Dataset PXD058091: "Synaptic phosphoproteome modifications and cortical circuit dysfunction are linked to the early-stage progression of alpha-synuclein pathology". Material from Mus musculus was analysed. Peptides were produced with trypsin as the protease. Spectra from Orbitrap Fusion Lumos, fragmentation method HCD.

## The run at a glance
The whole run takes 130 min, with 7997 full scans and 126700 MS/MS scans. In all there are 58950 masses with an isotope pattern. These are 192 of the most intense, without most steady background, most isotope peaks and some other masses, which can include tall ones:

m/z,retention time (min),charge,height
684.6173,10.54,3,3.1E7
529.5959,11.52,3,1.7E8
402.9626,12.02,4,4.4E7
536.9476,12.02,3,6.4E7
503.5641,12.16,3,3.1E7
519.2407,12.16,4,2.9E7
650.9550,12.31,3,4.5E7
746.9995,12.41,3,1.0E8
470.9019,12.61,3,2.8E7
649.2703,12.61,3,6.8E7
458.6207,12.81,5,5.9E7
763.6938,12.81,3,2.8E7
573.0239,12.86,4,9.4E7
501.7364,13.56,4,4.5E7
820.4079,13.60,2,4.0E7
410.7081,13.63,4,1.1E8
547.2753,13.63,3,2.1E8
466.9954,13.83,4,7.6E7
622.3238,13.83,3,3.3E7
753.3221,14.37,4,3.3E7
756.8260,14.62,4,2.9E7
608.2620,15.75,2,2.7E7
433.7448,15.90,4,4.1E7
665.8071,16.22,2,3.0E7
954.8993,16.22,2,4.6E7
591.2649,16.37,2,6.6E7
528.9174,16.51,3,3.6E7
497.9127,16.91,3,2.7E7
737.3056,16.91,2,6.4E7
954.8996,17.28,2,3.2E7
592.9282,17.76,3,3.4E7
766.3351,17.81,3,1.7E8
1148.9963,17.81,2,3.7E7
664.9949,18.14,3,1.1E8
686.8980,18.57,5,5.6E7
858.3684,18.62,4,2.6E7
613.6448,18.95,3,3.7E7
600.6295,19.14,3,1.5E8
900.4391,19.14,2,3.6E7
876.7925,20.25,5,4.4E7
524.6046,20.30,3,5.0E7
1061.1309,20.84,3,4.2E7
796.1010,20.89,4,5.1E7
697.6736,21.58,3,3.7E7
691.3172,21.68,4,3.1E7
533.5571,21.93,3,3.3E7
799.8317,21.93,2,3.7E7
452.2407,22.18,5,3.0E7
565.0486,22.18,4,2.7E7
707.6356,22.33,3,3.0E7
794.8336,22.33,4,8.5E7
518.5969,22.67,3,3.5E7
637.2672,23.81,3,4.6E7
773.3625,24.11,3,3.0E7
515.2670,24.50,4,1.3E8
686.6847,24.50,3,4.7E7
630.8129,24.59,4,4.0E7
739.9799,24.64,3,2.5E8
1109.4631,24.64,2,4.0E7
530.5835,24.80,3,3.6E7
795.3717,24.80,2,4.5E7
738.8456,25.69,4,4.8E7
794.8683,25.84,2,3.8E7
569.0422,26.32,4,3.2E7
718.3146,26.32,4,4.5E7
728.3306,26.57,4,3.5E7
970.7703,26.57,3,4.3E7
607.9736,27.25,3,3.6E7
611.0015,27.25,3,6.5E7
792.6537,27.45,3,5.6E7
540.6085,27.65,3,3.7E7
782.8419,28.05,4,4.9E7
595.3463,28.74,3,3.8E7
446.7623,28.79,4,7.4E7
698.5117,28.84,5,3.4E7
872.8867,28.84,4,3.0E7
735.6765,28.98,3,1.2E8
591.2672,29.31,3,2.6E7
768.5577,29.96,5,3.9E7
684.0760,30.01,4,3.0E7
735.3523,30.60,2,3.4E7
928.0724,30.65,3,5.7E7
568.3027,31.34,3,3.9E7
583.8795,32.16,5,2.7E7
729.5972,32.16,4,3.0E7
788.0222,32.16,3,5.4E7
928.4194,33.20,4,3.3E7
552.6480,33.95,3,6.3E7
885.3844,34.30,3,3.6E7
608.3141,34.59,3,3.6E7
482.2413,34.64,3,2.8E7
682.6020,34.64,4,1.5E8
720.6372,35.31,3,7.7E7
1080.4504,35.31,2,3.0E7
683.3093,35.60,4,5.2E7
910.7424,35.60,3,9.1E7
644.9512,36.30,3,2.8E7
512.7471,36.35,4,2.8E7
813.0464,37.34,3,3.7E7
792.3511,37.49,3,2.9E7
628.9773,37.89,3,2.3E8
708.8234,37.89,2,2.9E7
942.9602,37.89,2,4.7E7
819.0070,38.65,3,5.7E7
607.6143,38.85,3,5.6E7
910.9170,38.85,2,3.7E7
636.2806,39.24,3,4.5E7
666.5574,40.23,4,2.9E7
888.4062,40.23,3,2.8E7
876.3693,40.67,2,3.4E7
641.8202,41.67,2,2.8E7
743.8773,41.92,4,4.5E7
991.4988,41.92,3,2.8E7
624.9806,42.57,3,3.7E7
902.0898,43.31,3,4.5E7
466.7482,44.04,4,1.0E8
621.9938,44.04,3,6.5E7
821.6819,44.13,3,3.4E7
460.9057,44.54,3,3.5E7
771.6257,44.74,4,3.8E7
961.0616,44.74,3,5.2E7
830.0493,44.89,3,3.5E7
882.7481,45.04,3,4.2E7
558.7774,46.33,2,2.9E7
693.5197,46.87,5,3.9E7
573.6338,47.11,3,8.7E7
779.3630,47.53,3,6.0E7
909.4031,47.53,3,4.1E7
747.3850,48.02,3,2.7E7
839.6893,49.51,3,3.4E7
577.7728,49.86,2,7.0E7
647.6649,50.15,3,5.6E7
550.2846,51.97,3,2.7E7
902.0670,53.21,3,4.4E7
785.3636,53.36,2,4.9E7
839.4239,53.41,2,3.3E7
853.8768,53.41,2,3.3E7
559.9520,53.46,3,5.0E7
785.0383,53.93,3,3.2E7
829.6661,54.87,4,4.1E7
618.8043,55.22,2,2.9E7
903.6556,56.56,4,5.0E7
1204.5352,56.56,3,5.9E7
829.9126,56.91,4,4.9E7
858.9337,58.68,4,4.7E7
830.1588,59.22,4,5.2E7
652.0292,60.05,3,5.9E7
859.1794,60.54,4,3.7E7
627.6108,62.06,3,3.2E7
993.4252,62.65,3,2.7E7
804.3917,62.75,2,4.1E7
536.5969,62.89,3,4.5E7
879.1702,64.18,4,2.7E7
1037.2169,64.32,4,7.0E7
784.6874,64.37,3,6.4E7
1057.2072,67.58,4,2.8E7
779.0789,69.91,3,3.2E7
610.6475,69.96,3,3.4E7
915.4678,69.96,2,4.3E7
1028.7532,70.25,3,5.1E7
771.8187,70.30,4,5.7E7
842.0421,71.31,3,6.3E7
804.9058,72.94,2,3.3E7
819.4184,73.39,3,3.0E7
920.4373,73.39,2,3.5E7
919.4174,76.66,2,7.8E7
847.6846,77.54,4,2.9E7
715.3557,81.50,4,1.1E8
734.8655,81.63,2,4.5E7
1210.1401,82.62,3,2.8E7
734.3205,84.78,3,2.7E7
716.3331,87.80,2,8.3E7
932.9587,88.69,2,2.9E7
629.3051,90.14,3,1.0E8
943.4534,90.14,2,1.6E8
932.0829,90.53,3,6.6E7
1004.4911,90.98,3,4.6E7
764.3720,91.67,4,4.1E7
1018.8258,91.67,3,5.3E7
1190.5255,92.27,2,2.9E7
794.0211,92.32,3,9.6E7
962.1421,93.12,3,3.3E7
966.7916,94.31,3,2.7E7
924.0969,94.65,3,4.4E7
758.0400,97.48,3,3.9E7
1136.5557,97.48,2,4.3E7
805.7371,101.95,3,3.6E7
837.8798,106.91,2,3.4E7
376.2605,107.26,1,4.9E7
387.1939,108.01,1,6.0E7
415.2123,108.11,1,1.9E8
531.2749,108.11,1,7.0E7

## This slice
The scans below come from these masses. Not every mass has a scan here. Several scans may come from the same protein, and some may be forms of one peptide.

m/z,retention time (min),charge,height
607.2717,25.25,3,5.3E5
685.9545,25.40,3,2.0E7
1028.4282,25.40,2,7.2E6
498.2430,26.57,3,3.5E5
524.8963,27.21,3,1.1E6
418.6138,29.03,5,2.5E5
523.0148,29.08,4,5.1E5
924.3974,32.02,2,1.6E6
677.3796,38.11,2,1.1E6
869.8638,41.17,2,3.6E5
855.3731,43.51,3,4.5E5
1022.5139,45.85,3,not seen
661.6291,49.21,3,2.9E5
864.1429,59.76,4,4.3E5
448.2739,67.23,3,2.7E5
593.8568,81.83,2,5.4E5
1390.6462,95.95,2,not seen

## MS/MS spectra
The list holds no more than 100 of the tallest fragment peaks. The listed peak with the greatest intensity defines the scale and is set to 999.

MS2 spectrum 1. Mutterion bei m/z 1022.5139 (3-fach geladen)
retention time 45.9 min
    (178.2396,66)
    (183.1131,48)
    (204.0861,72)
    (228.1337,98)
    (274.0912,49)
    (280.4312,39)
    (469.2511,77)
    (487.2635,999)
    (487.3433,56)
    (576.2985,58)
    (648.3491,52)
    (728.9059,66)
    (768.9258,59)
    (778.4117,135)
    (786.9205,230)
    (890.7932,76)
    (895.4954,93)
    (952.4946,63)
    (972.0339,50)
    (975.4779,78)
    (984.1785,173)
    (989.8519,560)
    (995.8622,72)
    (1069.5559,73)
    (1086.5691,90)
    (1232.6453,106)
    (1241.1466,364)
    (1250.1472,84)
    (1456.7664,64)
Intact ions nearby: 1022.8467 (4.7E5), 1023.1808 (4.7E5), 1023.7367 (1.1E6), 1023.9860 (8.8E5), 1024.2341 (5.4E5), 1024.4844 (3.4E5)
Possible identities:
  LNATAS[+79.9663]LEQDKIEPPRAPRPQADPSAGR (35%)
  LNAT[+79.9663]ASLEQDKIEPPRAPRPQADPSAGR (25%)
Annotated peaks, assuming the first: b2 (228.13), y5-H2O (469.25), y5 (487.26), y11^2 (576.30), y15-NH3^2 (778.41), y15^2 (786.92), y18^2 (972.03), precursor-H3PO4^3 (989.85), b23-H3PO4^2 (1241.15)

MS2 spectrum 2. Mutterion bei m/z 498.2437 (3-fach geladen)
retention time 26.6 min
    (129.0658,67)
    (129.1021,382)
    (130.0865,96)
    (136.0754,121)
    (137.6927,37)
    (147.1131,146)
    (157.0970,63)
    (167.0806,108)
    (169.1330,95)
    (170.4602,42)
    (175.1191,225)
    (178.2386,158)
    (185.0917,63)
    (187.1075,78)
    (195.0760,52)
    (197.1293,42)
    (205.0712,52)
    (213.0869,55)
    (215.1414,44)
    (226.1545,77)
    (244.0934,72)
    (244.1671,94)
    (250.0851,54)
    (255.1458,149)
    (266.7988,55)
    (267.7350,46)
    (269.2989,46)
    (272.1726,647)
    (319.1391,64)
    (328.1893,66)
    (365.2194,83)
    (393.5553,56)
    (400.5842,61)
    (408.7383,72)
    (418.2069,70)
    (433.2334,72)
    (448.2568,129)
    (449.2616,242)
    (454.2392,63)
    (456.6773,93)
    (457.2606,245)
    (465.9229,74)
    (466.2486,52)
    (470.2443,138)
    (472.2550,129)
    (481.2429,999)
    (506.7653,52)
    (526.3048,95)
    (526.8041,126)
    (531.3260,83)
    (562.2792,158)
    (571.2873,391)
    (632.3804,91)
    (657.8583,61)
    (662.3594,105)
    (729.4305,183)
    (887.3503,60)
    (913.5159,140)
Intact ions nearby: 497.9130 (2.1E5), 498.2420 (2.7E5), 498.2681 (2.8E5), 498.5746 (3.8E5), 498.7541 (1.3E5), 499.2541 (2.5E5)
Possible identities:
  ESS[+79.9663]PVPSPTLDRK (70%)
  ES[+79.9663]SPVPSPTLDRK (20%)
Annotated peaks, assuming the first: y1-H2O (129.10), y1-NH3 (130.09), y1 (147.11), y6^2 (365.22), y7^2 (408.74), y8-H2O^2 (448.26), y8^2 (457.26), y4 (531.33), y5 (632.38), y6 (729.43), y8 (913.52)

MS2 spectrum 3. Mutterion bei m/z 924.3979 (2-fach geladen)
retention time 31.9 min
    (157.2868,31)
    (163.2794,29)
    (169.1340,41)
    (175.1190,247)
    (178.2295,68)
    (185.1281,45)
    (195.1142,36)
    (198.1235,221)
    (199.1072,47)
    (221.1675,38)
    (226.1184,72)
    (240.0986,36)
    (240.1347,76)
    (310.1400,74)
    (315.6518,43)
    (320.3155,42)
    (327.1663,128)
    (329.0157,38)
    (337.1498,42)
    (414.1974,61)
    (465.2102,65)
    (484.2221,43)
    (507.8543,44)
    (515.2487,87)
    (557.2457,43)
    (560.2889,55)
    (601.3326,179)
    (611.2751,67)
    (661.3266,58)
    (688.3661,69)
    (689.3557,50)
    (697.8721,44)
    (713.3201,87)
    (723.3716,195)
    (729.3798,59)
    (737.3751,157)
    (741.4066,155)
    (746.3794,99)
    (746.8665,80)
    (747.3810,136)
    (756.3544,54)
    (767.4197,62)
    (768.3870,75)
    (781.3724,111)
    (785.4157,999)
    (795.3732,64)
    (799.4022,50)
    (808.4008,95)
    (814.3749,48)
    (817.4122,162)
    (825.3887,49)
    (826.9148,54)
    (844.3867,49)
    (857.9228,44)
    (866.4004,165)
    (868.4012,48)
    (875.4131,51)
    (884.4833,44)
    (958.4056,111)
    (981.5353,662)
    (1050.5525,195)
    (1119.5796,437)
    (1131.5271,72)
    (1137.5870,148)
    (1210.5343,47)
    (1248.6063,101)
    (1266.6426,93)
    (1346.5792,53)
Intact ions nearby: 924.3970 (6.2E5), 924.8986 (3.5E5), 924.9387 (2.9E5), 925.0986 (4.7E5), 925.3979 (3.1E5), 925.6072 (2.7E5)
Possible identities:
  TSS[+79.9663]KESS[+79.9663]PVPSPTLDR (50%)
  T[+79.9663]SSKESS[+79.9663]PVPSPTLDR (35%)
  TS[+79.9663]SKESS[+79.9663]PVPSPTLDR (10%)
Annotated peaks, assuming the first: y1 (175.12), PT internal (199.11), b5-H3PO4 (515.25), y5 (601.33), y6 (688.37), y13-H3PO4^2 (697.87), y7-NH3 (768.39), y14-H3PO4^2 (781.37), y7 (785.42), precursor-H3PO4^2 (875.41), y8 (884.48), y9 (981.54), y10-H3PO4 (1050.55), y11-H3PO4 (1137.59), y12-H3PO4 (1266.64)

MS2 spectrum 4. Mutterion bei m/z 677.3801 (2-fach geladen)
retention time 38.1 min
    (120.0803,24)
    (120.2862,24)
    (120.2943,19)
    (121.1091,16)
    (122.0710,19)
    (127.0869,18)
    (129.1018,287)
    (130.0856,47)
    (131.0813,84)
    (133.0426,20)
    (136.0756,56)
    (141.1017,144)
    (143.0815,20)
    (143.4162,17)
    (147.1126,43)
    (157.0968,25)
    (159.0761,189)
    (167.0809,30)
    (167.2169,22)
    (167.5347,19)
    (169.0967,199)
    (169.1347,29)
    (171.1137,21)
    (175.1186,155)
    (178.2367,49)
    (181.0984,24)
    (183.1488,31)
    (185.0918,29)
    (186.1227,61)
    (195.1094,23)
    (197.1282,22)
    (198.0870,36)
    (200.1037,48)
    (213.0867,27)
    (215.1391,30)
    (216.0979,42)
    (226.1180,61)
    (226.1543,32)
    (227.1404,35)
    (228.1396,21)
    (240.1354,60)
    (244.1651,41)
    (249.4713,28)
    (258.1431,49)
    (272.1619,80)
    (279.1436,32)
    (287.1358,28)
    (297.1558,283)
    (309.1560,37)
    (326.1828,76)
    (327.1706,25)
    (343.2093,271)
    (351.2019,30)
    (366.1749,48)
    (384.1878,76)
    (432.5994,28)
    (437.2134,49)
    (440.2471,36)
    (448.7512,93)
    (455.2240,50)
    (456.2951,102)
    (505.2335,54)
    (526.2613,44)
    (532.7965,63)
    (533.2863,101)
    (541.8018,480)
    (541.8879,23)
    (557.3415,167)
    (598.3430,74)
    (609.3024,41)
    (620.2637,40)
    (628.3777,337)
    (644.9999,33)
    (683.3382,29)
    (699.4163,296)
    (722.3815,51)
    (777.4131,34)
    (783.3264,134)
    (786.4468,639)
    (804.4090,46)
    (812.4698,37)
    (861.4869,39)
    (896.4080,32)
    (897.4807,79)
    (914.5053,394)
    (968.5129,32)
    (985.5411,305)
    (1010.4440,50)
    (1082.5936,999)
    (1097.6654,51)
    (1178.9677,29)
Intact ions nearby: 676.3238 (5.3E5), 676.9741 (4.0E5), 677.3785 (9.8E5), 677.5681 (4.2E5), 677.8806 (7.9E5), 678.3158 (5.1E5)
Possible identities:
  SALPAQSAATLPAR (99%)
Annotated peaks: a2 (131.08), PA-CO internal (141.10), AA internal (143.08), b2 (159.08), PA internal (169.10), y1 (175.12), TL-H2O internal (197.13), QS-H2O internal (198.09), AQ internal (200.10), TL internal (215.14), QS internal (216.10), a3 (244.17), b3 (272.16), AQS internal (287.14), PAQ internal (297.16), y3-NH3 (326.18), y3 (343.21), b4-H2O (351.20), PAQS internal (384.19), b5 (440.25), y9-H2O^2 (448.75), PAQSA internal (455.22), y4 (456.30), PAQSAA internal (526.26), y11-H2O^2 (532.80), y11-NH3^2 (533.29), y11^2 (541.80), y5 (557.34), y12^2 (598.34), y6 (628.38), y7 (699.42), y8 (786.45), y9-NH3 (897.48), y9 (914.51), y10-NH3 (968.51), y10 (985.54), y11 (1082.59)

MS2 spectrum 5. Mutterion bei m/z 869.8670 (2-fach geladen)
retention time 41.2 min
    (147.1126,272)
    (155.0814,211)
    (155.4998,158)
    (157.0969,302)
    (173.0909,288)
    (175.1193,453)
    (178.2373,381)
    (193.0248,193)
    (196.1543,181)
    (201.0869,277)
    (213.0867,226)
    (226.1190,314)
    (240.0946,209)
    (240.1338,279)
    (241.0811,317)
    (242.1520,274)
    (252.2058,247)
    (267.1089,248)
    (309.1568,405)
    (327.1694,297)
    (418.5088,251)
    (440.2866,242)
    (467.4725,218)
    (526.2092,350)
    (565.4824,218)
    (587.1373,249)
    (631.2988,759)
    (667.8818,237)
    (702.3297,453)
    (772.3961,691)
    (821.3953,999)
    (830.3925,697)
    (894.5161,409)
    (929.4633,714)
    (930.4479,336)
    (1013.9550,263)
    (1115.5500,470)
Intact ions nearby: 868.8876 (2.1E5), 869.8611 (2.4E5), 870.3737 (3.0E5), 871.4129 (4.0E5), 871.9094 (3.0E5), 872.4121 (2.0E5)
Possible identities:
  APS[+79.9663]C[+57.0215]QWVQAPAC[+57.0215]QR (90%)
Annotated peaks: y1 (175.12), APA internal (240.13), b5-H3PO4 (526.21), y5 (631.30), y6 (702.33), y7 (830.39), y8 (929.46), y9 (1115.55)

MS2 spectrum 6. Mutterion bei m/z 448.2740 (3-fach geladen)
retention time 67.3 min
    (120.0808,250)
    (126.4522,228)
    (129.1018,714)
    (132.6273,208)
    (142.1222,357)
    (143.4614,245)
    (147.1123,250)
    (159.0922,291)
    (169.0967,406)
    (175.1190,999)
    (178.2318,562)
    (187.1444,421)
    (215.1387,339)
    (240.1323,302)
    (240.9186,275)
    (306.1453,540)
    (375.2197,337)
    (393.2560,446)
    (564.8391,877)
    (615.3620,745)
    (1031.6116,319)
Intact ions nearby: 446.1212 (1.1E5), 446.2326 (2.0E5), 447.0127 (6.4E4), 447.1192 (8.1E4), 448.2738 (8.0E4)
Possible identities:
  LTTLELLEVRR (85%)
Annotated peaks: y1 (175.12), a2 (187.14), b2 (215.14), y6^2 (393.26), y9^2 (564.84), y10^2 (615.36)

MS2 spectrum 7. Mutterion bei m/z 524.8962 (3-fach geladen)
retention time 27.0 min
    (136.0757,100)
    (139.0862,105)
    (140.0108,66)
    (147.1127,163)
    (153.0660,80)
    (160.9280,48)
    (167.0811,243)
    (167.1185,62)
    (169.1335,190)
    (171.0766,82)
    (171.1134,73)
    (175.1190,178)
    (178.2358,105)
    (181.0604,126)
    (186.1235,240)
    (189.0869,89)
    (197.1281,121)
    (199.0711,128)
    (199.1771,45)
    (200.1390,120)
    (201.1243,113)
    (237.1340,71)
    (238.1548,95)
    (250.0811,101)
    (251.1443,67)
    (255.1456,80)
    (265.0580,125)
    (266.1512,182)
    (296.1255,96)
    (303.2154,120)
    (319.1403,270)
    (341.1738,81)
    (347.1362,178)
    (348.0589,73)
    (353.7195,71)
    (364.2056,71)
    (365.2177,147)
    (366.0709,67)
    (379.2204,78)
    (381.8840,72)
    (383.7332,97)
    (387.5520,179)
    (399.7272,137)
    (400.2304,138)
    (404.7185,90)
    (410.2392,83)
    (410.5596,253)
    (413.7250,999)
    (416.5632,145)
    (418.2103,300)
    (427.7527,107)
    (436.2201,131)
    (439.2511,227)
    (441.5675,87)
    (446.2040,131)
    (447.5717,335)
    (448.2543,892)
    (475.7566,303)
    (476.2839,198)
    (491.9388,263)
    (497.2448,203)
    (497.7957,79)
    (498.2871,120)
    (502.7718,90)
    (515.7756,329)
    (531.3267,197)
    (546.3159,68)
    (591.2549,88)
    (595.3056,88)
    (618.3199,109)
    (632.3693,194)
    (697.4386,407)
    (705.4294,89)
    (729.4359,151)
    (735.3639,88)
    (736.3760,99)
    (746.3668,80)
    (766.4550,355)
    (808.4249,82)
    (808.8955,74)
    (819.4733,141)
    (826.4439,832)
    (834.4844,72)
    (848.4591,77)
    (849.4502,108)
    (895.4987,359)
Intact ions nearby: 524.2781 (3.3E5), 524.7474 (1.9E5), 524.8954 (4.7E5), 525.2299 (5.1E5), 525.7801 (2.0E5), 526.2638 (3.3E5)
Possible identities:
  ESS[+79.9663]PVPS[+79.9663]PTLDRK (75%)
  ES[+79.9663]SPVPS[+79.9663]PTLDRK (25%)
Annotated peaks, assuming the first: y1 (147.11), a2 (189.09), b2-H2O (199.07), y2 (303.22), y6^2 (365.22), b3-H2O (366.07), y7-H3PO4^2 (399.73), y3-H2O (400.23), y8-H3PO4^2 (448.25), y8^2 (497.24), y4 (531.33), y10-H3PO4^2 (546.32), y10^2 (595.31), y5 (632.37), y6 (729.44), y8-H3PO4 (895.50)

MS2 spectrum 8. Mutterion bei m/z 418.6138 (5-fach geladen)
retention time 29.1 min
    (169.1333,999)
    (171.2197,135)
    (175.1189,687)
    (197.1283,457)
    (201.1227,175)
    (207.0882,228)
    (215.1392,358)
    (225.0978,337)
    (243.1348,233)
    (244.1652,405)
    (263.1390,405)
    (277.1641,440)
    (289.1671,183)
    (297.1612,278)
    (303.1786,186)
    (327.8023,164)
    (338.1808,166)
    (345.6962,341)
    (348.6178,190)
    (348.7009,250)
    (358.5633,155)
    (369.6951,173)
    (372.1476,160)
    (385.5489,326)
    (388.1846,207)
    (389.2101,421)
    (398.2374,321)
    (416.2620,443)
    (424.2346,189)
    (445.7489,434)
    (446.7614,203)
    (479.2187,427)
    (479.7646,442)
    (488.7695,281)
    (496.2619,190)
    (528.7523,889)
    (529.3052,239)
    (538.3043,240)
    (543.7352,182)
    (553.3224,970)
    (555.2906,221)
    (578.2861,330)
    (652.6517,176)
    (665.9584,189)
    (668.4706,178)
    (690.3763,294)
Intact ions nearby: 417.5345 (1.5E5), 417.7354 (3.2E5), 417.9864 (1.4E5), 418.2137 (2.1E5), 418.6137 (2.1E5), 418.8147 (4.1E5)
Possible identities:
  LEAHS[+79.9663]PKNEILSHHLQR (99%)
Annotated peaks: y1 (175.12), a2 (215.14), b2 (243.13), y4^2 (277.16), y2 (303.18), LSH internal (338.18), y5^2 (345.70), y6^2 (389.21), y3 (416.26), y7^2 (445.75), b8^2 (479.22), b9^2 (543.74), y4 (553.32), y5 (690.38)

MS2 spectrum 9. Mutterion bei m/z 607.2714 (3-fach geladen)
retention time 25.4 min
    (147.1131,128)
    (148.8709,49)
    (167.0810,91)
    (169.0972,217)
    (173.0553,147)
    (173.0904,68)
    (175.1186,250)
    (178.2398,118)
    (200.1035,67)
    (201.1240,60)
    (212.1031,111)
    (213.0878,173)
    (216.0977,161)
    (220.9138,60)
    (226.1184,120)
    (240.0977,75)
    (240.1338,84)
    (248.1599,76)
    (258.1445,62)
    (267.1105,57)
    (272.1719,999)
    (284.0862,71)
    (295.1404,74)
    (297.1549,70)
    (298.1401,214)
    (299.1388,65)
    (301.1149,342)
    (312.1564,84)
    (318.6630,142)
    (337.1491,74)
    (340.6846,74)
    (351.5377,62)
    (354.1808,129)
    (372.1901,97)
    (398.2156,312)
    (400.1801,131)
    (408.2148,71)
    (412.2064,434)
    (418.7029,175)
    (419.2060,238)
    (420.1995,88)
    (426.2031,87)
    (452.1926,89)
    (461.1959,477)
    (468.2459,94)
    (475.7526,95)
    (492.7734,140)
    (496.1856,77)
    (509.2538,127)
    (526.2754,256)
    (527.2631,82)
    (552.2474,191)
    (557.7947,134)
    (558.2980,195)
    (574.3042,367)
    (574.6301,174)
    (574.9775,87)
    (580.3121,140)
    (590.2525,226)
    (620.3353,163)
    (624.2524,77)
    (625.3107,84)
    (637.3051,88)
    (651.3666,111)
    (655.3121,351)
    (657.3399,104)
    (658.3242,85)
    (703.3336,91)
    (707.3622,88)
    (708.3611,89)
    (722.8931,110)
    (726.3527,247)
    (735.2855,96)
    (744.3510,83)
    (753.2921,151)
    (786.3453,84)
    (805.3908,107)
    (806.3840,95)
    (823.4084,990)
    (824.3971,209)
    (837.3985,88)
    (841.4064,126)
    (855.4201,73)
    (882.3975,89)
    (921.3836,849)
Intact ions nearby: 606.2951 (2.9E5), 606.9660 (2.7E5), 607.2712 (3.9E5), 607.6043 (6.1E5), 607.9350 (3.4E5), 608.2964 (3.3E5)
Possible identities:
  GDQVSQNGLPAEQGS[+79.9663]PR (99%)
Annotated peaks: PA internal (169.10), b2 (173.06), y1 (175.12), SQ internal (216.10), y2 (272.17), b3-NH3 (284.09), PAE internal (298.14), b3 (301.11), a4 (372.19), y4-H3PO4 (398.22), b4 (400.18), y8-H3PO4^2 (412.21), y8-H2O^2 (452.19), y8^2 (461.20), y4 (496.19), y5-H3PO4 (526.28), y5 (624.25), y6-H3PO4 (655.31), y7-H3PO4 (726.35), y6-H2O (735.29), y6 (753.29), b8 (786.35), y8-H3PO4 (823.41), b9-NH3 (882.40), y8 (921.38)

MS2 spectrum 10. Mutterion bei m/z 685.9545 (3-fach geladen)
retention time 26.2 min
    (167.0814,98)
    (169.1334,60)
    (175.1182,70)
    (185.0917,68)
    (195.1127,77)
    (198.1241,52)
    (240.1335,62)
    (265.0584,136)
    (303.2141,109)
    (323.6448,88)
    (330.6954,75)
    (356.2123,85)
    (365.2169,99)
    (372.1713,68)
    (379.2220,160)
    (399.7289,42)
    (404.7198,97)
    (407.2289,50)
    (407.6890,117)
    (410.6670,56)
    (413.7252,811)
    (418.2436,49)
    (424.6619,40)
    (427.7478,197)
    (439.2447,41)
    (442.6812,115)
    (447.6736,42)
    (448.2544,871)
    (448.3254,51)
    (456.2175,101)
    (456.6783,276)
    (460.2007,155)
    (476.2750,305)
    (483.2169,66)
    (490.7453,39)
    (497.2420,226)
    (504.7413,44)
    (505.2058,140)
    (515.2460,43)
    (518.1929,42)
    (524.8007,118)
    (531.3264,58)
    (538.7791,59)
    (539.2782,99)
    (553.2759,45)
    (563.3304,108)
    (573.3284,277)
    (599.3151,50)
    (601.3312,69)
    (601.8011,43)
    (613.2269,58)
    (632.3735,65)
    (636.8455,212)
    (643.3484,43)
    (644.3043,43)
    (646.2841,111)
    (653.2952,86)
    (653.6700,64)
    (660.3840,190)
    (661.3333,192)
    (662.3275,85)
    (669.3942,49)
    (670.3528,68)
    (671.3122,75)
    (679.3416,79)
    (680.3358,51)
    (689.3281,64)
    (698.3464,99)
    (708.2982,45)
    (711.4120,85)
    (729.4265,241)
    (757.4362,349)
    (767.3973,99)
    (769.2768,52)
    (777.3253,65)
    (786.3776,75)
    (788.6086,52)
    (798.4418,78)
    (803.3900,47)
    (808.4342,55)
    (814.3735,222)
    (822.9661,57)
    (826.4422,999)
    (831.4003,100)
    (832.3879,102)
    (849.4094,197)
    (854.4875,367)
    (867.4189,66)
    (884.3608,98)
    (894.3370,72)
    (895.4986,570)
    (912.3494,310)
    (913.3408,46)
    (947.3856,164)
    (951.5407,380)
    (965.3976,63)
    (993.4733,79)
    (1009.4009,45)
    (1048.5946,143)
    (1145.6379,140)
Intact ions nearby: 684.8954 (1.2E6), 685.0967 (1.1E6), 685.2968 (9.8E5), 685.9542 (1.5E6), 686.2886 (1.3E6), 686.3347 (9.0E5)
Possible identities:
  T[+79.9663]SSKESS[+79.9663]PVPS[+79.9663]PTLDRK (35%)
  TS[+79.9663]SKESS[+79.9663]PVPS[+79.9663]PTLDRK (20%)
  TSS[+79.9663]KESS[+79.9663]PVPS[+79.9663]PTLDRK (20%)
  T[+79.9663]SSKES[+79.9663]SPVPS[+79.9663]PTLDRK (5%)
Annotated peaks, assuming the first: y2 (303.21), y6-H2O^2 (356.21), y6^2 (365.22), y7-H3PO4^2 (399.73), y3 (418.24), y8-H3PO4^2 (448.25), y8^2 (497.24), b5-H3PO4 (515.25), y4 (531.33), b5 (613.23), y5 (632.37), precursor-H3PO4^3 (653.30), y6-H2O (711.41), y6 (729.43), b7-H3PO4 (769.28), y7-H3PO4 (798.44), y8-H3PO4 (895.50), b9-H3PO4 (965.40), y8 (993.47)

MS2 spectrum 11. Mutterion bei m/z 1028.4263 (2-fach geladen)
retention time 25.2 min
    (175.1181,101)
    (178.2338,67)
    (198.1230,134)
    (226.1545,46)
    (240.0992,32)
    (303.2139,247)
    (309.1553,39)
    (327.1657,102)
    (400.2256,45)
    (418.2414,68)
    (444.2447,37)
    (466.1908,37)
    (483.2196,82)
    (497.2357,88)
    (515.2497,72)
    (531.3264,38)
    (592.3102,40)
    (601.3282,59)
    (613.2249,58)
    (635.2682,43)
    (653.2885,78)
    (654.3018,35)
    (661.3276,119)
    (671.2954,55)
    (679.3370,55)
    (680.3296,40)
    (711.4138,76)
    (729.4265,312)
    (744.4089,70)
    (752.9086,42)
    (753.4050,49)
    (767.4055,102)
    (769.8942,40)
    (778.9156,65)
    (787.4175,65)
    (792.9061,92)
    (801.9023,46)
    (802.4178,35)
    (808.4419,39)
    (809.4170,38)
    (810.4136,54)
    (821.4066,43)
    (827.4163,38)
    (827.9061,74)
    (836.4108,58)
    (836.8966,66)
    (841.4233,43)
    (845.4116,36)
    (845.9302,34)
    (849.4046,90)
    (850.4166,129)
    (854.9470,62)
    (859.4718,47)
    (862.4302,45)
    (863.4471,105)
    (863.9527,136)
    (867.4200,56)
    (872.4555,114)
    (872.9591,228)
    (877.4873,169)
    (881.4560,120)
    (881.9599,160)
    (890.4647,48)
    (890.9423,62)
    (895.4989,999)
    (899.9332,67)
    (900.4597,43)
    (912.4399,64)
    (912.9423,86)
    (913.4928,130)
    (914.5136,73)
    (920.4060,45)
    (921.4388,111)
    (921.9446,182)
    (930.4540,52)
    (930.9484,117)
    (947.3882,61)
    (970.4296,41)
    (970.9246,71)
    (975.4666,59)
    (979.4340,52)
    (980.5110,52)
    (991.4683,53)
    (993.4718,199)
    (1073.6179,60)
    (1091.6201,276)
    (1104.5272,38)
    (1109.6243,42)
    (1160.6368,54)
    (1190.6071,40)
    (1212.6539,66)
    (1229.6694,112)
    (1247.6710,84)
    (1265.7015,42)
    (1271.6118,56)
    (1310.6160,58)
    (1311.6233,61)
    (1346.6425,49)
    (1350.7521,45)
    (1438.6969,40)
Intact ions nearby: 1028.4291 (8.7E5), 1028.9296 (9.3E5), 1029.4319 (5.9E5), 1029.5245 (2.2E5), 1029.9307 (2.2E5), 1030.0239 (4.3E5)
Possible identities:
  T[+79.9663]SSKESS[+79.9663]PVPS[+79.9663]PTLDRK (25%)
  TS[+79.9663]SKESS[+79.9663]PVPS[+79.9663]PTLDRK (20%)
  TS[+79.9663]SKES[+79.9663]SPVPS[+79.9663]PTLDRK (20%)
  T[+79.9663]SSKES[+79.9663]SPVPS[+79.9663]PTLDRK (20%)
Annotated peaks, assuming the first: y2 (303.21), y3 (418.24), b5-H3PO4 (515.25), y4 (531.33), b5 (613.22), y6-H2O (711.41), y6 (729.43), y14-H3PO4^2 (801.90), y15-H3PO4^2 (845.41), y8-H3PO4 (895.50), y8-H2O (975.47), precursor-H3PO4^2 (979.43), y8 (993.47), y10-H3PO4 (1091.62)

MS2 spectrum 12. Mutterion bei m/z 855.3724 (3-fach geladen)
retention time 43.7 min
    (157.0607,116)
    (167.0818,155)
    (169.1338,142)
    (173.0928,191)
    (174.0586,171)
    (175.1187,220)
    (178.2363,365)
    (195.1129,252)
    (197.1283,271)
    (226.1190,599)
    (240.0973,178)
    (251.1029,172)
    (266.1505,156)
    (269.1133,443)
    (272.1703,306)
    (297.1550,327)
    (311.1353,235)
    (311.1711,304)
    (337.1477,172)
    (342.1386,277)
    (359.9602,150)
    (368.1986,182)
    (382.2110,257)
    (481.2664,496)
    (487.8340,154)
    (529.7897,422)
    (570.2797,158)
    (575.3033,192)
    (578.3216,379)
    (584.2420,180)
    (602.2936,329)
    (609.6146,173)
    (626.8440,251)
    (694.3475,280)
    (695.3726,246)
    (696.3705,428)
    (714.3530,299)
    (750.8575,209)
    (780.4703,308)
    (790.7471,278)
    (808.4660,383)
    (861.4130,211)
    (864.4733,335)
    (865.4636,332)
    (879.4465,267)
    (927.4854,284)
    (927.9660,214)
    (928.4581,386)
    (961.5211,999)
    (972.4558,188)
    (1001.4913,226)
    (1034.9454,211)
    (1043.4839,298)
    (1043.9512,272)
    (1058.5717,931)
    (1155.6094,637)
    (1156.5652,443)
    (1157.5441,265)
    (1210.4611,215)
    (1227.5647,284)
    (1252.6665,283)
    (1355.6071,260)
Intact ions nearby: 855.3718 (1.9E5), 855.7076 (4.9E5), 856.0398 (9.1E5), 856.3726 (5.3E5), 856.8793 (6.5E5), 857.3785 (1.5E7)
Possible identities:
  [+42.0106]-MNSGT[+79.9663]PPPS[+79.9663]PSGPPPPPAPQPQAR (60%)
  [+42.0106]-MNSGT[+79.9663]PPPSPS[+79.9663]GPPPPPAPQPQAR (10%)
  [+42.0106]-MNS[+79.9663]GTPPPS[+79.9663]PSGPPPPPAPQPQAR (10%)
Annotated peaks, assuming the first: b1 (174.06), y1 (175.12), PPA internal (266.15), APQ internal (297.16), y9^2 (481.27), y10^2 (529.79), y11^2 (578.32), y12^2 (626.84), y6 (696.37), y8 (864.47), y19-H3PO4^2 (927.49), y18^2 (927.97), y9 (961.52), y10 (1058.57), y11 (1155.61), y12 (1252.67)

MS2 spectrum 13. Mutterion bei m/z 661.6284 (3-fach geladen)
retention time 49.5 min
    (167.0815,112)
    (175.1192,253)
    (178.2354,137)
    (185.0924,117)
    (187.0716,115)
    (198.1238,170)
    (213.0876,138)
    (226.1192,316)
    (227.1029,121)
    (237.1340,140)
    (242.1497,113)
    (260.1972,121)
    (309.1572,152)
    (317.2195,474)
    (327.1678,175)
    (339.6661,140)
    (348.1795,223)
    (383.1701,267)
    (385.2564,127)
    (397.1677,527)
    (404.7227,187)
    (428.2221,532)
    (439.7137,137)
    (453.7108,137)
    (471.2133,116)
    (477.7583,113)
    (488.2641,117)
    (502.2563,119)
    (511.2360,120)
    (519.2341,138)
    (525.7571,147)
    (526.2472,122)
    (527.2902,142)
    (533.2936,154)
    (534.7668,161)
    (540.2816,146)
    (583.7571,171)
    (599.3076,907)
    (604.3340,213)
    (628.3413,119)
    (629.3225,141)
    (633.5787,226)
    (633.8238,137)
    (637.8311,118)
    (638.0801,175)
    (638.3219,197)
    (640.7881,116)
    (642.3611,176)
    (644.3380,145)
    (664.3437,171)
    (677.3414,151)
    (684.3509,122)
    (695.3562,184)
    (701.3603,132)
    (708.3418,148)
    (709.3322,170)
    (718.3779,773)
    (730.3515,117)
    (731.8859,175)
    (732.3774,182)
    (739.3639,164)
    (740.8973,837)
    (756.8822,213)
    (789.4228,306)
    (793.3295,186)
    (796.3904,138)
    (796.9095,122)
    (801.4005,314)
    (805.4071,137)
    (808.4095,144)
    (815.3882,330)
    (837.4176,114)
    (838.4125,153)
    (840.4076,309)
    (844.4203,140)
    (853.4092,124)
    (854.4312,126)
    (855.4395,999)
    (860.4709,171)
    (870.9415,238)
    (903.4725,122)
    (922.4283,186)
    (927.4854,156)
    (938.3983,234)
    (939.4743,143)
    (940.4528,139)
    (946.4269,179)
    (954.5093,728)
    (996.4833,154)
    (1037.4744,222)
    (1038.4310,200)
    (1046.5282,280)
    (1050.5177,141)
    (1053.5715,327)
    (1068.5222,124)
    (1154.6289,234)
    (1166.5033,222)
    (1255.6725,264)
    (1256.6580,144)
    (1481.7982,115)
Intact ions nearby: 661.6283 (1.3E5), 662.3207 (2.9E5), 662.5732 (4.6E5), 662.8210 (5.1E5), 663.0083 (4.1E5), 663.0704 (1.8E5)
Possible identities:
  S[+79.9663]SPKSEIEVMSEPPEEK (35%)
  SS[+79.9663]PKSEIEVMSEPPEEK (30%)
  SSPKS[+79.9663]EIEVMSEPPEEK (20%)
Annotated peaks, assuming the first: y4 (502.26), b9^2 (519.23), y5 (599.31), y7 (815.39), b8-H3PO4 (840.41), b8 (938.40), b9-H3PO4 (939.47), y8 (946.43), b9 (1037.47)

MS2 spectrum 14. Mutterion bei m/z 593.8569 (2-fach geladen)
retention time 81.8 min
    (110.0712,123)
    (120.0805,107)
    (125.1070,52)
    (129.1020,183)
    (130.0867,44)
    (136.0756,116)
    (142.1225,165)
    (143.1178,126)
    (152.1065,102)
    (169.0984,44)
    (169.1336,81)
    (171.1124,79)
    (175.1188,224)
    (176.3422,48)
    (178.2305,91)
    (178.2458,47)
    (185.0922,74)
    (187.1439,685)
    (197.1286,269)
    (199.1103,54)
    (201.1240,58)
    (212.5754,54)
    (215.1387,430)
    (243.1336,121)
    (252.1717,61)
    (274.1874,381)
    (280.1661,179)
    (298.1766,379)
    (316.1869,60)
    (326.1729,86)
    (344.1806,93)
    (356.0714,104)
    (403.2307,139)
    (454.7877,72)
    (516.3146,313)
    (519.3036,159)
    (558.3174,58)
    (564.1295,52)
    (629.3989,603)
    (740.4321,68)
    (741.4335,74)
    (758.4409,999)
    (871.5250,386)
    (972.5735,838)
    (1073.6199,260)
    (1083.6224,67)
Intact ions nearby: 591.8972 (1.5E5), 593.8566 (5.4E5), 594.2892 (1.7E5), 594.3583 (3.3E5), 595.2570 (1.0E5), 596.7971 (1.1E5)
Possible identities:
  LTTLELLEVR (99%)
Annotated peaks: y1 (175.12), a2 (187.14), b2-H2O (197.13), b2 (215.14), LE internal (243.13), y2 (274.19), b3-H2O (298.18), b3 (316.19), TLE-H2O internal (326.17), TLE internal (344.18), y3 (403.23), y4 (516.31), b5 (558.32), y5 (629.40), y6-H2O (740.43), y6 (758.44), y7 (871.53), y8 (972.57), y9 (1073.62)

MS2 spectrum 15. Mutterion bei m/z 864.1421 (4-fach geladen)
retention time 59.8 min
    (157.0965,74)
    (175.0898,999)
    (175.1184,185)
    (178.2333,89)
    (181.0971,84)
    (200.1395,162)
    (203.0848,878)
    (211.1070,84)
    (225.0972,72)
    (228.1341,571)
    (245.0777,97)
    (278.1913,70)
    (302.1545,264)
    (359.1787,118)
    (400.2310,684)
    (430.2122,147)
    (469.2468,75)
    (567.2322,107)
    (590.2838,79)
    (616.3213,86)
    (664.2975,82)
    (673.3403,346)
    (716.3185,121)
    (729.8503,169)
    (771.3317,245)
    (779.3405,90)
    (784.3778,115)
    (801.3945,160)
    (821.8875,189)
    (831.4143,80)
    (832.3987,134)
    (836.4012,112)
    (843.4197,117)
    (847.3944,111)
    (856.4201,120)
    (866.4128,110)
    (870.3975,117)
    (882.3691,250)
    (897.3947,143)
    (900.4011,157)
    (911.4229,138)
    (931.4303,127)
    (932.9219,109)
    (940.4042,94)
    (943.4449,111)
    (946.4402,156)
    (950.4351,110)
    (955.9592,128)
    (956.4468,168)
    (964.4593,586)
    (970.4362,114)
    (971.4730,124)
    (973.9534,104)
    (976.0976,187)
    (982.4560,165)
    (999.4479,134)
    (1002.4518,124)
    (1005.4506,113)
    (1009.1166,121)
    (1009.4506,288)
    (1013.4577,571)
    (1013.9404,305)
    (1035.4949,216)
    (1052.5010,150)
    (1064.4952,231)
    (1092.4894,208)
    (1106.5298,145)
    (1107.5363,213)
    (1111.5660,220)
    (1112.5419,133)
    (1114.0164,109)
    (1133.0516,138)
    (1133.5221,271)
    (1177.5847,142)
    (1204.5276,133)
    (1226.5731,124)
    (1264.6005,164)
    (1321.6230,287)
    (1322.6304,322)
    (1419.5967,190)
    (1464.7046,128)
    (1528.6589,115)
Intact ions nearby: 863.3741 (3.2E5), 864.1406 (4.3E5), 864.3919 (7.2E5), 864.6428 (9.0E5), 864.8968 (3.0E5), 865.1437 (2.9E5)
Possible identities:
  AMVQVSDQTMHSIPTSPSHGSAAAYQGFS[+79.9663]PQR (99%)
Annotated peaks: a2 (175.09), y1 (175.12), VQ-CO internal (200.14), b2 (203.08), HS internal (225.10), VQ internal (228.13), b3 (302.15), MVQ internal (359.18), y3 (400.23), b4 (430.21), y4-H3PO4 (469.25), y4 (567.23), b6 (616.32), y6-H3PO4 (673.34), y14-H3PO4^2 (729.85), y6 (771.33), y7-H3PO4 (801.39), y16-H3PO4^2 (821.89), y8-H3PO4 (964.46), b19-NH3^2 (1009.45), y19^2 (1013.46), y9-H3PO4 (1035.49), y21-H3PO4^2 (1064.50), y10-H3PO4 (1106.53), y22-H3PO4^2 (1133.05), y11-H3PO4 (1177.58), y10 (1204.53), y12-H3PO4 (1264.60), y13-H3PO4 (1321.62), y13-H3PO4 isotope (1322.63), y13 (1419.60)

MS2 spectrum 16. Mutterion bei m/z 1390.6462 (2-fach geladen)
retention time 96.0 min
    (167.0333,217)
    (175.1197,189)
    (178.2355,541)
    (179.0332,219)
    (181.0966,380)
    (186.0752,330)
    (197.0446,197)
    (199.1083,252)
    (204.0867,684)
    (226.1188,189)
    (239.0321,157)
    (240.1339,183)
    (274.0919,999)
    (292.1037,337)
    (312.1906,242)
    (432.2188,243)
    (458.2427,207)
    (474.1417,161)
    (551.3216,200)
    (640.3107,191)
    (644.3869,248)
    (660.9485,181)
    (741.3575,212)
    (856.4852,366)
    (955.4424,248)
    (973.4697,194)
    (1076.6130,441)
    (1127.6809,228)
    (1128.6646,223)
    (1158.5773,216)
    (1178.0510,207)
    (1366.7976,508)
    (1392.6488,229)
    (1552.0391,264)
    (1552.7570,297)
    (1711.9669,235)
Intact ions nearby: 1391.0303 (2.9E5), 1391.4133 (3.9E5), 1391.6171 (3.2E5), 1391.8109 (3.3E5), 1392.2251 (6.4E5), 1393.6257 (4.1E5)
Possible identities: not identified

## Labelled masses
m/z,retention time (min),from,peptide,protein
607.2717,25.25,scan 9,GDQVSQNGLPAEQGS[+79.9663]PR,Sptbn1
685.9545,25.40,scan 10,T[+79.9663]SSKESS[+79.9663]PVPS[+79.9663]PTLDRK (only a guess),"Sptbn1, if the peptide is right"
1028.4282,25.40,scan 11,T[+79.9663]SSKESS[+79.9663]PVPS[+79.9663]PTLDRK (site uncertain),Sptbn1
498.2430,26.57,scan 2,ESS[+79.9663]PVPSPTLDRK (site uncertain),Sptbn1
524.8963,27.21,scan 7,ESS[+79.9663]PVPS[+79.9663]PTLDRK (site uncertain),Sptbn1
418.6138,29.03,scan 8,LEAHS[+79.9663]PKNEILSHHLQR,Plekha5
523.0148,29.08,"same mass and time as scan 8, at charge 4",LEAHS[+79.9663]PKNEILSHHLQR,Plekha5
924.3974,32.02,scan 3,TSS[+79.9663]KESS[+79.9663]PVPSPTLDR (site uncertain),Sptbn1
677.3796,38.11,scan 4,SALPAQSAATLPAR,Sptbn1
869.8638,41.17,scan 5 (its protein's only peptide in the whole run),APS[+79.9663]C[+57.0215]QWVQAPAC[+57.0215]QR,Sstr3 (rests on one peptide)
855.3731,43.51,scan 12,[+42.0106]-MNSGT[+79.9663]PPPS[+79.9663]PSGPPPPPAPQPQAR (uncertain),"Wfs1, if the peptide is right"
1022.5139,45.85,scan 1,LNATAS[+79.9663]LEQDKIEPPRAPRPQADPSAGR (only a guess),"Wfs1, if the peptide is right"
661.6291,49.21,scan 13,S[+79.9663]SPKSEIEVMSEPPEEK (site uncertain),Srgap2
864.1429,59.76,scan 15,AMVQVSDQTMHSIPTSPSHGSAAAYQGFS[+79.9663]PQR,Plekha5
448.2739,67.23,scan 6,LTTLELLEVRR,Sptbn1
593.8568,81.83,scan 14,LTTLELLEVR,Sptbn1
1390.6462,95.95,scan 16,unassigned,-

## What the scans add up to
- Scans 2, 3, 4, 6, 7, 9, 11 and 14: 7 peptides of Spectrin beta chain, non-erythrocytic 1 (Sptbn1, Q62261). These scans cover residues 2079-2089, 2123-2139, 2158-2174 and 2177-2190 of its 2363 residues. Scan 10 may belong here too.
- Scans 8 and 15: 2 peptides of Pleckstrin homology domain containing, family A member 5 (Plekha5, E9Q6H8). These scans cover residues 535-566 and 655-671 of its 1269 residues.